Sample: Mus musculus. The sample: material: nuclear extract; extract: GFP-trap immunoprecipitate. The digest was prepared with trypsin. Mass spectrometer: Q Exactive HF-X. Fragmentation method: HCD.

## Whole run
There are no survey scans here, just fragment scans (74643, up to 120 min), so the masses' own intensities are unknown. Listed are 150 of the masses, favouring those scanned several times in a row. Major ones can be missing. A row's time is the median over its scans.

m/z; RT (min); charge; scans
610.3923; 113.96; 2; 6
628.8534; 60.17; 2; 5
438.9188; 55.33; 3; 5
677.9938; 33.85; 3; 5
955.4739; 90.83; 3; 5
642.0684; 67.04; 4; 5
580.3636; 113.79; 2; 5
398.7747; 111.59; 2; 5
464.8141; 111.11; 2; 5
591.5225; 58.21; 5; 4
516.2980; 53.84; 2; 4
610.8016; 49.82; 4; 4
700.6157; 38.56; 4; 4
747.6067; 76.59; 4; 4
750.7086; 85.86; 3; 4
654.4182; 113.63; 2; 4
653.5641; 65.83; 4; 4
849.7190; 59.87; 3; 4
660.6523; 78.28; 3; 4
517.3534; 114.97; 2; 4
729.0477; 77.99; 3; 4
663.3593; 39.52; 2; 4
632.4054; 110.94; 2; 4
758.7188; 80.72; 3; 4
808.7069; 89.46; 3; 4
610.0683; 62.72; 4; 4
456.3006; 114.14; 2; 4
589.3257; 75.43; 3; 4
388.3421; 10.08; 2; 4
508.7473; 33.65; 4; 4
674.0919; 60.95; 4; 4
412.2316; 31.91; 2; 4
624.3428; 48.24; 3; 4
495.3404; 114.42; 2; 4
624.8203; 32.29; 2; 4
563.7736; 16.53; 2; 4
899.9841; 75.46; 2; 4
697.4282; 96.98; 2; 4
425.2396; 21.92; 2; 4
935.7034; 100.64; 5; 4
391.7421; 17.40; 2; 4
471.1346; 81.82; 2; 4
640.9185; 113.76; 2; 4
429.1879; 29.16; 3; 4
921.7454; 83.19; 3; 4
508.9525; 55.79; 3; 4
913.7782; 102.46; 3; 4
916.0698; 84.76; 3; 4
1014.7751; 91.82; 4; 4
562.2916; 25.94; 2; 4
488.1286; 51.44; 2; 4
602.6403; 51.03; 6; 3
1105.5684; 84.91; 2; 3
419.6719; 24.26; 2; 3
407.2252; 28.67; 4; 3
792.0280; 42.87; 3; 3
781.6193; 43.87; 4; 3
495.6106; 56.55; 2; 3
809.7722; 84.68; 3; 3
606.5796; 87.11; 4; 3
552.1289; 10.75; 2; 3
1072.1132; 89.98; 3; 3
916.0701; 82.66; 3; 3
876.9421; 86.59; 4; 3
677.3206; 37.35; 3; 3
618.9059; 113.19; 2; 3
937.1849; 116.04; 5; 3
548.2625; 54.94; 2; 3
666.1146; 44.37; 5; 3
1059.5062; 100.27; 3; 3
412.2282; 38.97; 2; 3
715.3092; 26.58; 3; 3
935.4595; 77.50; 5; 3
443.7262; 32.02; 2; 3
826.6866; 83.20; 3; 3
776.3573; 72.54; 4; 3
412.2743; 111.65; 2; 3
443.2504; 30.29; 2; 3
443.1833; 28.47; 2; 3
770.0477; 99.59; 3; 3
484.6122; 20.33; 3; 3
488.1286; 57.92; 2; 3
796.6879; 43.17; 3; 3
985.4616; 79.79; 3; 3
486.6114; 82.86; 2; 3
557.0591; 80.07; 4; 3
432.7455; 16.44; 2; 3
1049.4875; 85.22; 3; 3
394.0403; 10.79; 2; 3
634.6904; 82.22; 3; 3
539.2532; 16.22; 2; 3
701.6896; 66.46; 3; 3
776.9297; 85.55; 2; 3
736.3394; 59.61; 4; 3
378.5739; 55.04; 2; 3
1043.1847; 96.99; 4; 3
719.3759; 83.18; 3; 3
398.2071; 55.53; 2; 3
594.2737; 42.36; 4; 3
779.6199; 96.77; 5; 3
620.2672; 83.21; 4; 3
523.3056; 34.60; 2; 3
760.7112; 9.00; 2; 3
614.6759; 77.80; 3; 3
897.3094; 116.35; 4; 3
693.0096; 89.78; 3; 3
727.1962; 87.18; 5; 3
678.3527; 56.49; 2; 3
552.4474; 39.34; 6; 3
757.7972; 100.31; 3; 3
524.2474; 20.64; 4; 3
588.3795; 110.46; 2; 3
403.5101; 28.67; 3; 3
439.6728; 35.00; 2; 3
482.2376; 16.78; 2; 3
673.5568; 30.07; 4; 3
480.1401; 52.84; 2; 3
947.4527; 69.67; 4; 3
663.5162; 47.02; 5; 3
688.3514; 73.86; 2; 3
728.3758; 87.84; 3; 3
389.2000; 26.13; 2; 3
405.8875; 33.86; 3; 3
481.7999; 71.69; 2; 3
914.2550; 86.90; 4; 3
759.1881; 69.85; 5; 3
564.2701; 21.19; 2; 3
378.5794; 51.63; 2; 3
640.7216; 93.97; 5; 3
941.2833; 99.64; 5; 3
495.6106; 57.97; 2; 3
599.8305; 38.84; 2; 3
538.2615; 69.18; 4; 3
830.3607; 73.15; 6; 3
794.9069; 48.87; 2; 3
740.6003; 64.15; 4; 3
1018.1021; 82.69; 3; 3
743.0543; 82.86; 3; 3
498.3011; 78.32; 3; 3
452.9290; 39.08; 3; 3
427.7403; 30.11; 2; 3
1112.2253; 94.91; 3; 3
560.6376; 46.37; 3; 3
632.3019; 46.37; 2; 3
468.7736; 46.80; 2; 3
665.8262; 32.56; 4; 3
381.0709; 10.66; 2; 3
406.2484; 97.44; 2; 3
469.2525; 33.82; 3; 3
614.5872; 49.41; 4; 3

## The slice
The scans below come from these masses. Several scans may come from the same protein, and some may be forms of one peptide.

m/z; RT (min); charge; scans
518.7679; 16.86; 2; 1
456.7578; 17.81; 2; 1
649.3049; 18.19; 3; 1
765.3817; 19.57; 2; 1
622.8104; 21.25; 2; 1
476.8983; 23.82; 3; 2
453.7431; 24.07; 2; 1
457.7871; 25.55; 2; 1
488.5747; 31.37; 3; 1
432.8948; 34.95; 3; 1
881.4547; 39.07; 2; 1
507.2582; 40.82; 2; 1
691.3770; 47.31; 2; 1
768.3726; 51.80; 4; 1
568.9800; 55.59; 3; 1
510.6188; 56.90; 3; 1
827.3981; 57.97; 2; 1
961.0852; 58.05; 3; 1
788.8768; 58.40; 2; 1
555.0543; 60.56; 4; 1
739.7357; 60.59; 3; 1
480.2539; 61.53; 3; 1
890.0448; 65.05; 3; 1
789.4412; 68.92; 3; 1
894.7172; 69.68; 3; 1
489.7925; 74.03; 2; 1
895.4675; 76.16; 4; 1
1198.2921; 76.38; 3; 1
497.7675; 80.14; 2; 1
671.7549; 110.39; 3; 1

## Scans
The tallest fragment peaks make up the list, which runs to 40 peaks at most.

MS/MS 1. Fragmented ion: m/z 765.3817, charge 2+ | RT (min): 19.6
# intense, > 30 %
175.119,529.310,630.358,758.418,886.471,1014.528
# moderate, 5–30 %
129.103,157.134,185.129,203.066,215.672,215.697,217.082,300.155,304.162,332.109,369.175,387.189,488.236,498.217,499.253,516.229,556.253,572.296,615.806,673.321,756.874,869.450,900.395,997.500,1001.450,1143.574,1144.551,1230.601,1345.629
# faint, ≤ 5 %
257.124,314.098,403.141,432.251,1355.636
Matched peaks: y1 +R = 175.119, y2 +E = 304.162, y3 +K = 432.251, y4 +P = 529.310, y5 +T = 630.358, y6 +Q = 758.418, y7 +Q = 886.471, y8 +Q = 1014.528, y9 +E = 1143.574, y9^2 = 572.296, y10 +S = 1230.601, y10^2 = 615.806, y11 +D = 1345.629, y11^2 = 673.321, b2 +LA = 185.129, b3 +D = 300.155, b4 +S = 387.189, b5 +E = 516.229, b8 +QQQ = 900.395, b9 +T = 1001.450, b12 +PKE = 1355.636, y7-NH3 = 869.450, y8-NH3 = 997.500, y8-NH3^2 = 499.253, b4-H2O = 369.175, b5-H2O = 498.217, a2 = 157.134, a5 = 488.236, precursor-NH3^2 = 756.874, DS internal = 203.066, SE internal = 217.082, QQ internal = 257.124, DSE-H2O internal = 314.098, DSE internal = 332.109
Ranking:
1) LADSEQQQTPKER	0.99

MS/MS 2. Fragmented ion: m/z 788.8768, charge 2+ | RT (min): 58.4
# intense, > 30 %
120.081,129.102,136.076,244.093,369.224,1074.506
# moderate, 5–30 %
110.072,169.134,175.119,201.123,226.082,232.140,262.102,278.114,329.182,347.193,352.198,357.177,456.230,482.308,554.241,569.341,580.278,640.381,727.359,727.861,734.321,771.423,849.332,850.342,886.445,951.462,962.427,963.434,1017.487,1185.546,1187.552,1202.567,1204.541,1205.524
Matched peaks: y1 +R = 175.119, y3 +PP = 369.224, y4 +L = 482.308, y5 +S = 569.341, y6 +A = 640.381, y7 +M = 771.423, y8 +D = 886.445, y9 +M = 1017.487, y10 +G = 1074.506, y11 +Q = 1202.567, b3 +SSS = 262.102, y3-NH3 = 352.198, y11-NH3 = 1185.546, b3-H2O = 244.093, b4-H2O = 357.177, SL internal = 201.123, SLQ internal = 329.182
Ranking:
1) SSSLQGMDMASLPPR	0.99

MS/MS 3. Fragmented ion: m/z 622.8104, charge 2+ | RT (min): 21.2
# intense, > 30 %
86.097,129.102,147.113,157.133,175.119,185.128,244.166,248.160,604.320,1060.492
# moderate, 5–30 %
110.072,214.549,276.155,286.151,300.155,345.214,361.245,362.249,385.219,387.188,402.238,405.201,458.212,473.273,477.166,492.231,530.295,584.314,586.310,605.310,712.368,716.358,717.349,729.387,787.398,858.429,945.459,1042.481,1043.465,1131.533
Compared with scan 1, this peptide measures about 285.14 Da lighter. Shared peaks include that scan's b2, b3 and b4. Shifted by that mass: that scan's y3 to 147.113 (y1 here), y4 to 244.166 (y2 here), y5 to 345.214 (y3 here), y6 to 473.273 (y4 here), y8 to 729.387 (y6 here).
Matched peaks: y1 +K = 147.113, y2 +P = 244.166, y3 +T = 345.214, y4 +Q = 473.273, y6 +QQ = 729.387, y7 +E = 858.429, y8 +S = 945.459, y9 +D = 1060.492, y10 +A = 1131.533, b2 +LA = 185.128, b3 +D = 300.155, b4 +S = 387.188, y1-H2O = 129.102, y6-NH3 = 712.368, y9-H2O = 1042.481, y9-NH3 = 1043.465, a2 = 157.133, L/I immonium = 86.097
Ranking:
1) LADSEQQQTPK	0.99

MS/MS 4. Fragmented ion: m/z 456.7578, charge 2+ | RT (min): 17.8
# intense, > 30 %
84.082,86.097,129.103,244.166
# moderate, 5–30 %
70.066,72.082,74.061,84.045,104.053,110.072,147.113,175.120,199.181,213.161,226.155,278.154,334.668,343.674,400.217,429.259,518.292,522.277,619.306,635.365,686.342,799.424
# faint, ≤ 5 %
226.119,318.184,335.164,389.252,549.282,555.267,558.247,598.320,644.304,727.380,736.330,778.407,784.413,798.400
Matched peaks: y1 +K = 147.113, y2 +M = 278.154, y4 +RD = 549.282, y5 +H = 686.342, y5^2 = 343.674, y6 +L = 799.424, y6^2 = 400.217, b5 = 635.365, b5^2 = 318.184, y1-H2O = 129.103, y5-H2O^2 = 334.668, y5-NH3^2 = 335.164, a2 = 199.181, LHRD internal = 522.277, K-NH3 immonium = 84.082, L/I immonium = 86.097, M immonium = 104.053, H immonium = 110.072
Ranking:
1) ILHRDMK	0.98

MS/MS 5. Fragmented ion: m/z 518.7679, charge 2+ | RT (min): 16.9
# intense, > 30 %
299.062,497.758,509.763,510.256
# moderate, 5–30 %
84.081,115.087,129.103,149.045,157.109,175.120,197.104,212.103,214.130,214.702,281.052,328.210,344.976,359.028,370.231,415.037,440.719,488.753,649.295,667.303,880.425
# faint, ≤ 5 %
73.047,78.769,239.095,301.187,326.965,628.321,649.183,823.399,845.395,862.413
Matched peaks: y1 +R = 175.120, y5 = 667.303, y6 +R = 823.399, b2 +GR = 214.130, b3 +R = 370.231, b5 +EE = 628.321, b7 +SF = 862.413, y1-H2O = 157.109, y5-H2O = 649.295, b2-NH3 = 197.104, b7-NH3 = 845.395, precursor-H2O^2 = 509.763, precursor-NH3^2 = 510.256
Ranking:
1) GRREESFR	0.95

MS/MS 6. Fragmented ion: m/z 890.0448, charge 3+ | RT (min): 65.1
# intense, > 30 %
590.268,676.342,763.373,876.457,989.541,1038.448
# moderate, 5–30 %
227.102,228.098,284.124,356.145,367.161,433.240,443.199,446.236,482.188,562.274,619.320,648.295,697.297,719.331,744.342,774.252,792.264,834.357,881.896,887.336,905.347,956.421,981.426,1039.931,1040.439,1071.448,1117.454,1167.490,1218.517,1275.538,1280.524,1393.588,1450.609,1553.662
Matched peaks: y4 = 446.236, y6 +SD = 648.295, y7 +A = 719.331, y8 +D = 834.357, y9 +F = 981.426, y10 +G = 1038.448, y11 +E = 1167.490, y13 +PE = 1393.588, y13^2 = 697.297, y14 +G = 1450.609, y20^2 = 1039.931, b4 = 443.199, b5 +F = 590.268, b7 +PG = 744.342, b9 +PD = 956.421, b10 +D = 1071.448, b11 +F = 1218.517, b12 +G = 1275.538, a5 = 562.274, PE internal = 227.102, GPE internal = 284.124, PEE internal = 356.145, PGPD internal = 367.161, PGPDD internal = 482.188, y20^2 13C = 1040.439
Ranking:
1) GRDNFPGPDDFGPEEGFDASDEAAR	0.99

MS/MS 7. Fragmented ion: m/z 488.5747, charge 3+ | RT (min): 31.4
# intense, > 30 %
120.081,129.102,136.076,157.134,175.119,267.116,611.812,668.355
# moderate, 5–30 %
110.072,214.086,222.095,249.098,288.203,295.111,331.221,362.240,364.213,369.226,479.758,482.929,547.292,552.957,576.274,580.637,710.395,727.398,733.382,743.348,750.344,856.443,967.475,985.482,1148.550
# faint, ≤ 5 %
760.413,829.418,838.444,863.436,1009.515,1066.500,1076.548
Matched peaks: no ion series assigned
Ranking: unidentified

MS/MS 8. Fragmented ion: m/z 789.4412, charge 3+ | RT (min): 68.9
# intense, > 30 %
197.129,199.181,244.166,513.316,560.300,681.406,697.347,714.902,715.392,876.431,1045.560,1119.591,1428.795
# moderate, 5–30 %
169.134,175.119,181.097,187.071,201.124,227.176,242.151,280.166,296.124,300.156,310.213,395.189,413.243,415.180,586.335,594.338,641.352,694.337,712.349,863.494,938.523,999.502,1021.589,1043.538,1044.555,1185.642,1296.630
Matched peaks: y2 +PK = 244.166, y5 +HNV = 594.338, y10 = 1119.591, y10^2 = 560.300, y13 +PVI = 1428.795, y13^2 = 714.902, y16^2 +PTV = 863.494, b2 +LI = 227.176, b4 +GE = 413.243, b6 +LD = 641.352, b9 +PTV = 938.523, a2 = 199.181, VP-CO internal = 169.134, GE internal = 187.071, VP internal = 197.129, TV internal = 201.124, IGE internal = 300.156, PVI internal = 310.213
Ranking:
1) LIGELDPTVPVIPNNSIHNVPK	0.90

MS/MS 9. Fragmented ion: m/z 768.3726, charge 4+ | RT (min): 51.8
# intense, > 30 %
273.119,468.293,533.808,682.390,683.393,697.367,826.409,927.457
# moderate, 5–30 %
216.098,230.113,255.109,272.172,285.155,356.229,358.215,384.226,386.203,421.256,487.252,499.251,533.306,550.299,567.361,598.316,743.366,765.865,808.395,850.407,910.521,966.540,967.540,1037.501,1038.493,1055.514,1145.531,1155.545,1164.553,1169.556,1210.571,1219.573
Matched peaks: y3 +RVF = 421.256, y4 +E = 550.299, y5 +F = 697.367, y6 +E = 826.409, y7 +T = 927.457, y8 +Q = 1055.514, y9 +N = 1169.556, b3 +GSQ = 273.119, b4 +I = 386.203, b5 +T = 487.252, b7 +QQ = 743.366, b14^2 = 765.865, y6-H2O = 808.395, y8-H2O = 1037.501, y8-NH3 = 1038.493, y21-NH3^2 = 1219.573, b3-H2O = 255.109, b11-H2O = 1155.545, SQ internal = 216.098, TQ internal = 230.113
Ranking:
1) GSQITQQSTNQSRNPATTNQTEFERVF via the M+1 peak	0.90

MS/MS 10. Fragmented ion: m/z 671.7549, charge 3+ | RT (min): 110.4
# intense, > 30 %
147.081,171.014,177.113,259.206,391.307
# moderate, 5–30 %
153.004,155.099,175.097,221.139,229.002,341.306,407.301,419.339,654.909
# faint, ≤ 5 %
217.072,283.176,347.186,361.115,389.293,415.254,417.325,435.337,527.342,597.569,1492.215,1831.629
Matched peaks: no ion series assigned
Ranking: no peptide assigned

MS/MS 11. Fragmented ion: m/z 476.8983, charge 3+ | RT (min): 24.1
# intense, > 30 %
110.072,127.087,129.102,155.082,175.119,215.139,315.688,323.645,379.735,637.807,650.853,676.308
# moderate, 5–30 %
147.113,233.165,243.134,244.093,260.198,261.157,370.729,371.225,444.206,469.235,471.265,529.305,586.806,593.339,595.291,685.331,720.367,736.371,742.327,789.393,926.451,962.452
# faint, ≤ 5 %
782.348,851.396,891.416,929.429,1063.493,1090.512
Matched peaks: y1 +R = 175.119, y6 = 676.308, y7 +L = 789.393, y8 +H = 926.451, y11^2 +PNH = 637.807, b2 +GP = 155.082, a2 = 127.087, H immonium = 110.072
Ranking:
1) GPPNHHLGPMSER	0.99

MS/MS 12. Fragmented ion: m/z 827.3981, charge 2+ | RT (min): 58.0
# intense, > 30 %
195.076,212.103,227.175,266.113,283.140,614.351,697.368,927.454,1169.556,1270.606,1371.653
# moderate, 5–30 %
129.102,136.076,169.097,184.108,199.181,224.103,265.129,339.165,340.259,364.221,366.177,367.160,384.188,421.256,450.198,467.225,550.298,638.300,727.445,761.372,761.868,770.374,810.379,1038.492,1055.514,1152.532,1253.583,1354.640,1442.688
Matched peaks: y3 +RVF = 421.256, y4 +E = 550.298, y5 +F = 697.368, y7 +TE = 927.454, y8 +Q = 1055.514, y9 +N = 1169.556, y10 +T = 1270.606, y11 +T = 1371.653, y12 +A = 1442.688, y13^2 +P = 770.374, b2 +NP = 212.103, b3 +A = 283.140, b4 +T = 384.188, y8-NH3 = 1038.492, y9-NH3 = 1152.532, y10-NH3 = 1253.583, y13-H2O^2 = 761.372, y13-NH3^2 = 761.868, b2-NH3 = 195.076, b3-H2O = 265.129, b3-NH3 = 266.113, b4-H2O = 366.177, b4-NH3 = 367.160, b5-H2O = 467.225, b8-H2O = 810.379, a2 = 184.108, PA internal = 169.097
Ranking:
1) NPATTNQTEFERVF	0.99

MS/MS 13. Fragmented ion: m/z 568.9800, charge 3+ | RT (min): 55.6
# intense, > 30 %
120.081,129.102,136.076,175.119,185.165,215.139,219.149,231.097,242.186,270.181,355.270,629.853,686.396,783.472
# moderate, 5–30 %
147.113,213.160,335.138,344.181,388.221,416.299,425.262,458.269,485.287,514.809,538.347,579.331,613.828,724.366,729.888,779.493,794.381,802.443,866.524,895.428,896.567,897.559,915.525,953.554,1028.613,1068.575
Matched peaks: y6 = 802.443, y7 +L = 915.525, y7^2 = 458.269, y8 +I = 1028.613, y8^2 = 514.809, y9^2 +E = 579.331, b2 +TI = 215.139, b3 +E = 344.181, b11^2 = 629.853, F immonium = 120.081
Ranking:
1) TIEGFEILVQKEWI	0.99

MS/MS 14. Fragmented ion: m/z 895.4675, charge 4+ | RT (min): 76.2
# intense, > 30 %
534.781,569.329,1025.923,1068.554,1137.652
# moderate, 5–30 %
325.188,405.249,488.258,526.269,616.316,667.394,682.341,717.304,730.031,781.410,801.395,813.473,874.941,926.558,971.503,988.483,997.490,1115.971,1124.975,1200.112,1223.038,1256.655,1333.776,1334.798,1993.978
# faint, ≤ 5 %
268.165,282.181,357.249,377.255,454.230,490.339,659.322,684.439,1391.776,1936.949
Matched peaks: y5 = 488.258, y6 +Q = 616.316, y8 +GQ = 801.395, y10 +GL = 971.503, y11 +P = 1068.554, y11^2 = 534.781, y14 +PLI = 1391.776, b3 +APL = 282.181, b17^2 = 874.941, b19 +ST = 1936.949, b20 +G = 1993.978, b20^2 = 997.490, y11-NH3^2 = 526.269, b4-H2O = 377.255, b20-H2O^2 = 988.483, IPG internal = 268.165, PGLG internal = 325.188, PPPL internal = 405.249
Ranking:
1) APLLGDGPRAPFNQEGQSTGPPPLIPGLGQQGAQGR	0.90
Another precursor seems to contribute: SQKEEDEQEDLTKDMEDPTPVPNIEEVVLPK [z=4] - y3 = 357.249, b6 = 717.304, y7 = 813.473, y8 = 926.558, y10 = 1137.652, y12 = 1333.776

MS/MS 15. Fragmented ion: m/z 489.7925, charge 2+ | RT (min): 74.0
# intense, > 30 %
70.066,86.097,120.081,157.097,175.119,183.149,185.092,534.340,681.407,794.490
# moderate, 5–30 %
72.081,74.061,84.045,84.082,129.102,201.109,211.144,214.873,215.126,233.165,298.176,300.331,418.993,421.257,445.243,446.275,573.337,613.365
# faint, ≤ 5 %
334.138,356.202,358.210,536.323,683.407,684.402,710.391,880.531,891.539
Matched peaks: y1 +R = 175.119, y3 +FV = 421.257, y4 +I = 534.340, y5 +F = 681.407, y6 +L = 794.490, y7 +P = 891.539, y7^2 = 446.275, b2 +SP = 185.092, b3 +L = 298.176, b4 +F = 445.243, a2 = 157.097, PL-CO internal = 183.149, PL internal = 211.144, PLF internal = 358.210, P immonium = 70.066, V immonium = 72.081, L/I immonium = 86.097, F immonium = 120.081
Ranking:
1) SPLFIFVR	0.99

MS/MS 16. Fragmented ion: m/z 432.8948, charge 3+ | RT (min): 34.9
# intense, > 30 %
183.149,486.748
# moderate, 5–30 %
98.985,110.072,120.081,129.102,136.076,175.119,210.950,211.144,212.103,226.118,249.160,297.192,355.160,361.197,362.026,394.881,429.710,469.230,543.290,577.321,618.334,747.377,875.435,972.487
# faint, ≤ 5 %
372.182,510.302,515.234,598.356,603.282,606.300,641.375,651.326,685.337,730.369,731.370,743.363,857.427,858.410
Matched peaks: y1 +R = 175.119, y2 +W = 361.197, y4 +EK = 618.334, y5 +E = 747.377, y6 +Q = 875.435, y7 +P = 972.487, y7^2 = 486.748, y8^2 +L = 543.290, y9^3 +P = 394.881, b3 +GGP = 212.103, y6-H2O = 857.427, y6-NH3 = 858.410, y6-NH3^2 = 429.710, PL-CO internal = 183.149, PL internal = 211.144, PQ internal = 226.118, PQE internal = 355.160
Ranking:
1) GGPLPQEEKWR	0.99

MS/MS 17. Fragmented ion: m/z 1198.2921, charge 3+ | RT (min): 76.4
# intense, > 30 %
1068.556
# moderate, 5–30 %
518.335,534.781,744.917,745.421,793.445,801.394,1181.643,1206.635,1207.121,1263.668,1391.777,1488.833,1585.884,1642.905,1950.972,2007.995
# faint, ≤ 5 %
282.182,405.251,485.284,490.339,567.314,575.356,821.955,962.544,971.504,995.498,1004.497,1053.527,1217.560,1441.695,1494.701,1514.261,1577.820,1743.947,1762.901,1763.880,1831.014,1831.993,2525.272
Matched peaks: y8 = 801.394, y10 +GL = 971.504, y11 +P = 1068.556, y11^2 = 534.781, y12 +I = 1181.643, y14 +PL = 1391.777, y15 +P = 1488.833, y15^2 = 744.917, y16 +P = 1585.884, y16^2 = 793.445, y17 +G = 1642.905, y17^2 = 821.955, y18 +T = 1743.947, b3 +APL = 282.182, b6 +LGD = 567.314, b10 = 962.544, b15 = 1577.820, b17 +GQ = 1762.901, b19 +ST = 1950.972, b20 +G = 2007.995, b20^2 = 1004.497, b20-H2O^2 = 995.498, PPPL internal = 405.251, PPPLI internal = 518.335, PPLIPG internal = 575.356, y15^2 13C = 745.421
Ranking:
1) APLLGDGPR(me)APFNQEGQSTGPPPLIPGLGQQGAQGR	0.35
2) something else	0.65

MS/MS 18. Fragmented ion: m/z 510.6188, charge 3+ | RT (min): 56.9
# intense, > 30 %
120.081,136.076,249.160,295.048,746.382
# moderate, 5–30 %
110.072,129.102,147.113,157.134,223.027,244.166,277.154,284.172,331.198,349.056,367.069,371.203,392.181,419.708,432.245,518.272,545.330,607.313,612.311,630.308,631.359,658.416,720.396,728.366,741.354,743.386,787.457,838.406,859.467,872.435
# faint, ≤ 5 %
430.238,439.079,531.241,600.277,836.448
Matched peaks: y1 +K = 147.113, y2 +P = 244.166, y3 +S = 331.198, y4 +T = 432.245, y5 +L = 545.330, y6 +I = 658.416, y7 +E = 787.457, b5 = 531.241, b6 +V = 630.308, b8 +LE = 872.435, y1-H2O = 129.102
Ranking:
1) KEESGVLEILTSPK	0.99

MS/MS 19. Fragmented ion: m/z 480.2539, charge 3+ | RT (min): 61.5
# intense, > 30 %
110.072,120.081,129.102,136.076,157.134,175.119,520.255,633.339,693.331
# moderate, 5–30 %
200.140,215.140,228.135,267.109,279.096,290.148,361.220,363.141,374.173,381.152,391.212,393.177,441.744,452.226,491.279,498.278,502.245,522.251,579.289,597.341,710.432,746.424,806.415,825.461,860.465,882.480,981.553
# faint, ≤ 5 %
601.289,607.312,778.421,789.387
Matched peaks: y1 +R = 175.119, y3 +IC = 391.212, y4 +E = 520.255, y5 +I = 633.339, y6 +L = 746.424, y7 +N = 860.465, b2 +HE = 267.109, b3 +N = 381.152, b5 +VV = 579.289, b5^2 = 290.148, b6 +N = 693.331, b7 +L = 806.415, y4-H2O = 502.245, b3-H2O = 363.141, b7-NH3 = 789.387, a7 = 778.421, NL-CO internal = 200.140, NL internal = 228.135, H immonium = 110.072
Ranking:
1) HENVVNLIEICR	0.99

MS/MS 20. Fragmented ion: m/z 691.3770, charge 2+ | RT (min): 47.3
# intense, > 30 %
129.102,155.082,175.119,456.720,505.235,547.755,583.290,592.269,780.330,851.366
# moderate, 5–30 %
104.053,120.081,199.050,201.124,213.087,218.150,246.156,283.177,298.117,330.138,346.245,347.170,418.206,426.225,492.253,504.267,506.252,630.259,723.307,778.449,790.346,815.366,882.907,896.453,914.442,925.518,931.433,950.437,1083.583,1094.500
Matched peaks: y2 +AK = 218.150, y3 +K = 346.245, y7 = 778.449, y8 +F = 925.518, y10 +GT = 1083.583, y1-H2O = 129.102, y2-NH3 = 201.124, F immonium = 120.081
Ranking:
1) IGQGTFGEVFKAK	0.90

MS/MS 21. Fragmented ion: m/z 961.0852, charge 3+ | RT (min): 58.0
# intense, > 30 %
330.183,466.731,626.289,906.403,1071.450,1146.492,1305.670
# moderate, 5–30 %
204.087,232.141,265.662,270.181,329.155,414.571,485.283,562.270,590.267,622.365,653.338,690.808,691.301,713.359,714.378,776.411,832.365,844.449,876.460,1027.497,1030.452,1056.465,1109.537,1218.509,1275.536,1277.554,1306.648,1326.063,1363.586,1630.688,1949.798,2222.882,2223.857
Against scan 6, the neutral mass is about 213.12 Da heavier. The peaks in common include scan 6's b5, b10, b11 and b12. Shifted by that mass, divided by the ion's charge: scan 6's y20^2 to 1146.492 (y22^2 here).
Matched peaks: y2 +GR = 232.141, y5^2 +AAR = 265.662, y6^2 +E = 330.183, y9^2 +ASD = 466.731, y12^2 +GFD = 626.289, y13^2 +E = 690.808, y16^2 +GPE = 832.365, y22^2 = 1146.492, b3 +GRD = 329.155, b5 +NF = 590.267, b10 = 1071.450, b11 +F = 1218.509, b12 +G = 1275.536, b15 +PEE = 1630.688, b18 +GFD = 1949.798, b21 +ASD = 2222.882, y10-NH3 = 1030.452, y13-NH3 = 1363.586, y25-NH3^2 = 1326.063, a5 = 562.270
Ranking:
1) GRDNFPGPDDFGPEEGFDASDEAARGR	0.90

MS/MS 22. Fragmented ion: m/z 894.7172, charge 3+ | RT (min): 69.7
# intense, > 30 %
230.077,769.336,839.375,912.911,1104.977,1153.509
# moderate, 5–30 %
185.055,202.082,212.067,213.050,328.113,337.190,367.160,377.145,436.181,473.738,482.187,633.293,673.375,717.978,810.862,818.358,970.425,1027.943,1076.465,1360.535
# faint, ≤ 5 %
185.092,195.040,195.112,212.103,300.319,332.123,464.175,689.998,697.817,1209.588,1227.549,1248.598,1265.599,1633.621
Matched peaks: y6 = 673.375, y6^2 = 337.190, y9^2 +ASD = 473.738, y12 +GFD = 1265.599, y12^2 = 633.293, y13^2 +E = 697.817, y15^2 +PE = 810.862, y16^2 +G = 839.375, y17^2 +F = 912.911, y18^2 +D = 970.425, y19^2 +D = 1027.943, y20^2 +P = 1076.465, y21^2 +G = 1104.977, y22^2 +P = 1153.509, y22^3 = 769.336, y23^3 +F = 818.358, b2 +DN = 230.077, b3 +F = 377.145, b2-H2O = 212.067, b2-NH3 = 213.050, a2 = 202.082, PDD internal = 328.113, PGPD internal = 367.160, PGPDD internal = 482.187
Ranking:
1) DNFPGPDDFGPEEGFDASDEAAR(me)GR	0.65
2) DNFPGPDDFGPEEGFDASDE(me)AARGR	0.15
3) DNFPGPDDFGPEEGFDASDEAARGR(me)	0.05
4) something else	0.15
The site of the modification is ambiguous.

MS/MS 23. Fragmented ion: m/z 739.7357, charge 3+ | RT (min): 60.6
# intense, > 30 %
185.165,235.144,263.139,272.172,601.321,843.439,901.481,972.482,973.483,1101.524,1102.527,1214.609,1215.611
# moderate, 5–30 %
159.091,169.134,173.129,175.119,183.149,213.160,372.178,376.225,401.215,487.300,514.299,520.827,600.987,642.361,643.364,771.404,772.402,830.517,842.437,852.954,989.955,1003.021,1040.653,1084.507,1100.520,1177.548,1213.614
Matched peaks: y7 = 830.517, y9 +PI = 1040.653, y9^2 = 520.827, y17^2 = 1003.021, b2 +VL = 213.160, b8 = 973.483, b10 +GF = 1177.548, a2 = 185.165
Ranking:
1) VLMENEKEGFPITALREIK	0.60
2) something else	0.40
Another precursor seems to contribute: YVLEEAEQLEPR [z=2] - y1 = 175.119, b2 = 263.139, y2 = 272.172, b3 = 376.225, y3 = 401.215, y4 = 514.299, y5 = 642.361, y6 = 771.404, y7 = 842.437, y9 = 1100.520, y10 = 1213.614

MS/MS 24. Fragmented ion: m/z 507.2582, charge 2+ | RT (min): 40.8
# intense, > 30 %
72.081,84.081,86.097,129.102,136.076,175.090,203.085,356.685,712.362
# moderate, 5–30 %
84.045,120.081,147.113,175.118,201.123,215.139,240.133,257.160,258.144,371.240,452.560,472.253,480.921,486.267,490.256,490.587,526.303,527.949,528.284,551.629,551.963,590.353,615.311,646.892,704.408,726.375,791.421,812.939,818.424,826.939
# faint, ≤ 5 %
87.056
Matched peaks: y1 +R = 175.118, y3 +VP = 371.240, y4 +D = 486.267, y5 +E = 615.311, y6 +P = 712.362, y6^2 = 356.685, b2 +AM = 203.085, a2 = 175.090, V immonium = 72.081, E-H2O immonium = 84.045
Ranking:
1) AMVPEDVPR	0.99

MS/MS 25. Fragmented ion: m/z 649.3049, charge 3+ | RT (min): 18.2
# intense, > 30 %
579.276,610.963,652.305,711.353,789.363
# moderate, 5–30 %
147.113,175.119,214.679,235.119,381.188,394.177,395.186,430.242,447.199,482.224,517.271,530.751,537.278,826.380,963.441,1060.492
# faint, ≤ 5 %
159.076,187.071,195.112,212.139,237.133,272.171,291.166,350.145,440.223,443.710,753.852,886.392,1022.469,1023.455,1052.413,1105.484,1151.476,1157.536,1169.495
Matched peaks: y1 +R = 175.119, y4 +PAS = 430.242, y5 +S = 517.271, y7 +GH = 711.353, y8 +D = 826.380, y9 +H = 963.441, y9^2 = 482.224, y10 +P = 1060.492, y10^2 = 530.751, y11 +P = 1157.536, y11^2 = 579.276, y14^2 +PDH = 753.852, y17^3 +APR = 610.963, b2 +DA = 187.071, b4 +PR = 440.223, b5 +P = 537.278, b6 +D = 652.305, b7 +H = 789.363, b7^2 = 395.186, b8^2 +P = 443.710, b17^2 = 886.392, a2 = 159.076, PP internal = 195.112, HP internal = 235.119, PDH internal = 350.145, PDHP internal = 447.199
Ranking:
1) DAPRPDHPPHDGHSPASR	0.99

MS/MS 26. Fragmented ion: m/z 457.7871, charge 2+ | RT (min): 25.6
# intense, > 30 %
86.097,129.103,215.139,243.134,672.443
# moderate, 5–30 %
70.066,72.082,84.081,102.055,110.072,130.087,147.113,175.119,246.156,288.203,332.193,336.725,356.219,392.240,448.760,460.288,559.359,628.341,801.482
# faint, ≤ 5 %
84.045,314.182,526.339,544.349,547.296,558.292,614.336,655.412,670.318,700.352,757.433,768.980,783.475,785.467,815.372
Matched peaks: y1 +K = 147.113, y3 +GQ = 332.193, y4 +K = 460.288, y5 +V = 559.359, y6 +L = 672.443, y6^2 = 336.725, y7 +E = 801.482, b2 +LE = 243.134, b3 +L = 356.219, y1-H2O = 129.103, y1-NH3 = 130.087, y3-H2O = 314.182, y6-NH3 = 655.412, y7-H2O = 783.475, y7-H2O^2 = 392.240, a2 = 215.139, V immonium = 72.082, E-H2O immonium = 84.045, K-NH3 immonium = 84.081, L/I immonium = 86.097, E immonium = 102.055
Ranking:
1) LELVKGQK	0.99

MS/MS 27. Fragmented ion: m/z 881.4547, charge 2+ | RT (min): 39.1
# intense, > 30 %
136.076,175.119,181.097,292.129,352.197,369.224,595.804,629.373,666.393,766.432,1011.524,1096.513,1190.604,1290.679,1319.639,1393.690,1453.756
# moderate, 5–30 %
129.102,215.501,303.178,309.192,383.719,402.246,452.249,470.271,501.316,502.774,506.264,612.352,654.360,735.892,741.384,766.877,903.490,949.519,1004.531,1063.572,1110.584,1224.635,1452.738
Matched peaks: y1 +R = 175.119, y3 +PP = 369.224, y4 +T = 470.271, y6 +PV = 666.393, y13^2 = 654.360, y14^2 +Y = 735.892, b2 +YQ = 292.129, b10 = 1096.513, b13 +PVT = 1393.690, y3-NH3 = 352.197, y9-NH3 = 949.519, y10-NH3 = 1063.572, y13-NH3 = 1290.679, y14-NH3 = 1453.756, Y immonium = 136.076
Ranking:
1) YQYGGLNSGRPVTPPR	0.90
Another precursor seems to contribute: AGDRLVEVNGVNVEGETHHQVVQR [z=3] - y2 = 303.178, y3 = 402.246, y4 = 501.316, y5 = 629.373, b7 = 741.384, y6 = 766.432, y7 = 903.490, y8 = 1004.531, b10 = 1011.524, b11 = 1110.584, y10 = 1190.604, b12 = 1224.635, y11 = 1319.639, b14 = 1452.738

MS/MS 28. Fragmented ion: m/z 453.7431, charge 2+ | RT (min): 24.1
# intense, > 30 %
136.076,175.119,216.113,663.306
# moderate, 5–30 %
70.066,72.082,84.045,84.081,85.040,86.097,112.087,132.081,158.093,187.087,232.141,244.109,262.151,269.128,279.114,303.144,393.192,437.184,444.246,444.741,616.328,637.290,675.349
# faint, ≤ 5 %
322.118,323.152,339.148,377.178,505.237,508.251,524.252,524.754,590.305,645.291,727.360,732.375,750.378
Matched peaks: y1 +R = 175.119, y2 +G = 232.141, y4 +FE = 508.251, y5 +E = 637.290, b5 = 675.349, b6 +G = 732.375, y1-NH3 = 158.093, precursor-H2O^2 = 444.741, E-H2O immonium = 84.045, L/I immonium = 86.097, R-NH3 immonium = 112.087
Ranking:
1) LREFEGR	0.90

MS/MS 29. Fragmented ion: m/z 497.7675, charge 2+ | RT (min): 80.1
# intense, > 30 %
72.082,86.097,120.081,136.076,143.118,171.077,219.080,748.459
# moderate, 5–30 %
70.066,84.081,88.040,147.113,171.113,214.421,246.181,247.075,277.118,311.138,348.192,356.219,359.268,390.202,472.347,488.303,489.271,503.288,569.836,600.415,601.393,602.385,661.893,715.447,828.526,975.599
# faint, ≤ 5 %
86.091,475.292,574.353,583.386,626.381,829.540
Matched peaks: y1 +K = 147.113, y2 +V = 246.181, y3 +L = 359.268, y4 +I = 472.347, y5 +E = 601.393, y6 +F = 748.459, b2 +DM = 247.075, y5-H2O = 583.386, a1 = 88.040, a2 = 219.080, FE internal = 277.118, EIL internal = 356.219, FEI internal = 390.202, FEIL internal = 503.288, V immonium = 72.082, K-NH3 immonium = 84.081, L/I immonium = 86.097, F immonium = 120.081
Ranking:
1) DMFEILVK	0.99

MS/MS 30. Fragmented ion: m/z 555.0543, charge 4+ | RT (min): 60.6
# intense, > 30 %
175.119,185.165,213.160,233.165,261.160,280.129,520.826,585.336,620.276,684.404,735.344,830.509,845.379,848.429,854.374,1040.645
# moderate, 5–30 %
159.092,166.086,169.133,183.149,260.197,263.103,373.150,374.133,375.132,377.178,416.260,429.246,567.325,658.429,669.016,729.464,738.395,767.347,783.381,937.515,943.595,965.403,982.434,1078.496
Matched peaks: y2 +IK = 260.197, y5 +LRE = 658.429, y6 +A = 729.464, y7 +T = 830.509, y8 +I = 943.595, y9 +P = 1040.645, y9^2 = 520.826, y17^3 = 669.016, b2 +VL = 213.160, a2 = 185.165, MEN internal = 375.132
Ranking:
1) VLMENEKEGFPITALREIK	0.90

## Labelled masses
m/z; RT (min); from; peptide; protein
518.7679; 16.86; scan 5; GRREESFR; Wdr33
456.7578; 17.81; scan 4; ILHRDMK; Cdk9 (or a close relative)
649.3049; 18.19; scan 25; DAPRPDHPPHDGHSPASR; Wdr33
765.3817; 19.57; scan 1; LADSEQQQTPKER; Mpg
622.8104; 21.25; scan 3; LADSEQQQTPK; Mpg
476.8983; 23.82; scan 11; GPPNHHLGPMSER; Wdr33
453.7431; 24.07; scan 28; LREFEGR; Wdr33
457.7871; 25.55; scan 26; LELVKGQK; Cdk9
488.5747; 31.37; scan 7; no label; -
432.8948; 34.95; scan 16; GGPLPQEEKWR; Wdr33
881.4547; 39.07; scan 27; YQYGGLNSGRPVTPPR; Ppp1cb
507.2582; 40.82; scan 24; AMVPEDVPR; Kmt2b
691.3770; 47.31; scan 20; IGQGTFGEVFKAK; Cdk9
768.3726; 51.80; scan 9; GSQITQQSTNQSRNPATTNQTEFERVF via the M+1 peak; Cdk9
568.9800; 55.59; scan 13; TIEGFEILVQKEWI; Mtm1
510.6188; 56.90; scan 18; KEESGVLEILTSPK; Dppa2
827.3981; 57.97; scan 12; NPATTNQTEFERVF; Cdk9
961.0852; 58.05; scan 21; GRDNFPGPDDFGPEEGFDASDEAARGR; Wdr33
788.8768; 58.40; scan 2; SSSLQGMDMASLPPR; Wdr33
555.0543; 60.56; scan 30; VLMENEKEGFPITALREIK; Cdk9
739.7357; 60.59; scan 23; VLMENEKEGFPITALREIK (uncertain); Cdk9, if the peptide is right
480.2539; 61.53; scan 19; HENVVNLIEICR; Cdk9
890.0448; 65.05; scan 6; GRDNFPGPDDFGPEEGFDASDEAAR; Wdr33
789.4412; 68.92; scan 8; LIGELDPTVPVIPNNSIHNVPK; Rmi1
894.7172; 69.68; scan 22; DNFPGPDDFGPEEGFDASDEAAR(me)GR (site uncertain); Wdr33
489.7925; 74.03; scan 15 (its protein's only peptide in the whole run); SPLFIFVR; Bcl2l11 (rests on one peptide)
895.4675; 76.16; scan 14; APLLGDGPRAPFNQEGQSTGPPPLIPGLGQQGAQGR; Wdr33
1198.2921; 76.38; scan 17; APLLGDGPR(me)APFNQEGQSTGPPPLIPGLGQQGAQGR (only a guess); Wdr33, if the peptide is right
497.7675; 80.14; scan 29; DMFEILVK; Mtm1
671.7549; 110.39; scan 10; no label; -

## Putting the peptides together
- Scans 1 and 3: 2 peptides of DNA-3-methyladenine glycosylase (Mpg, Q04841). These scans cover residues 71-83 of its 333 residues.
- Scans 2, 5, 6, 11, 14, 16, 21, 22, 25 and 28: 10 peptides of pre-mRNA 3' end processing protein WDR33 (Wdr33, Q8K4P0). These scans cover residues 901-936, 955-967, 1022-1039, 1091-1098, 1113-1139, 1191-1208 and 1211-1225 of its 1330 residues. Scan 17 may belong here too.
- Scans 4, 9, 12, 19, 20, 26 and 30: 7 peptides of Cyclin-dependent kinase 9 (Cdk9, Q99J95). These scans cover residues 25-37, 50-68, 75-86, 145-151, 265-272 and 346-372 of its 372 residues. 1 of the peptides could also come from a close relative. Scan 23 may belong here too.
- Scans 13 and 29: 2 peptides of Myotubularin (Mtm1, Q9Z2C5). These scans cover residues 132-139 and 399-412 of its 603 residues.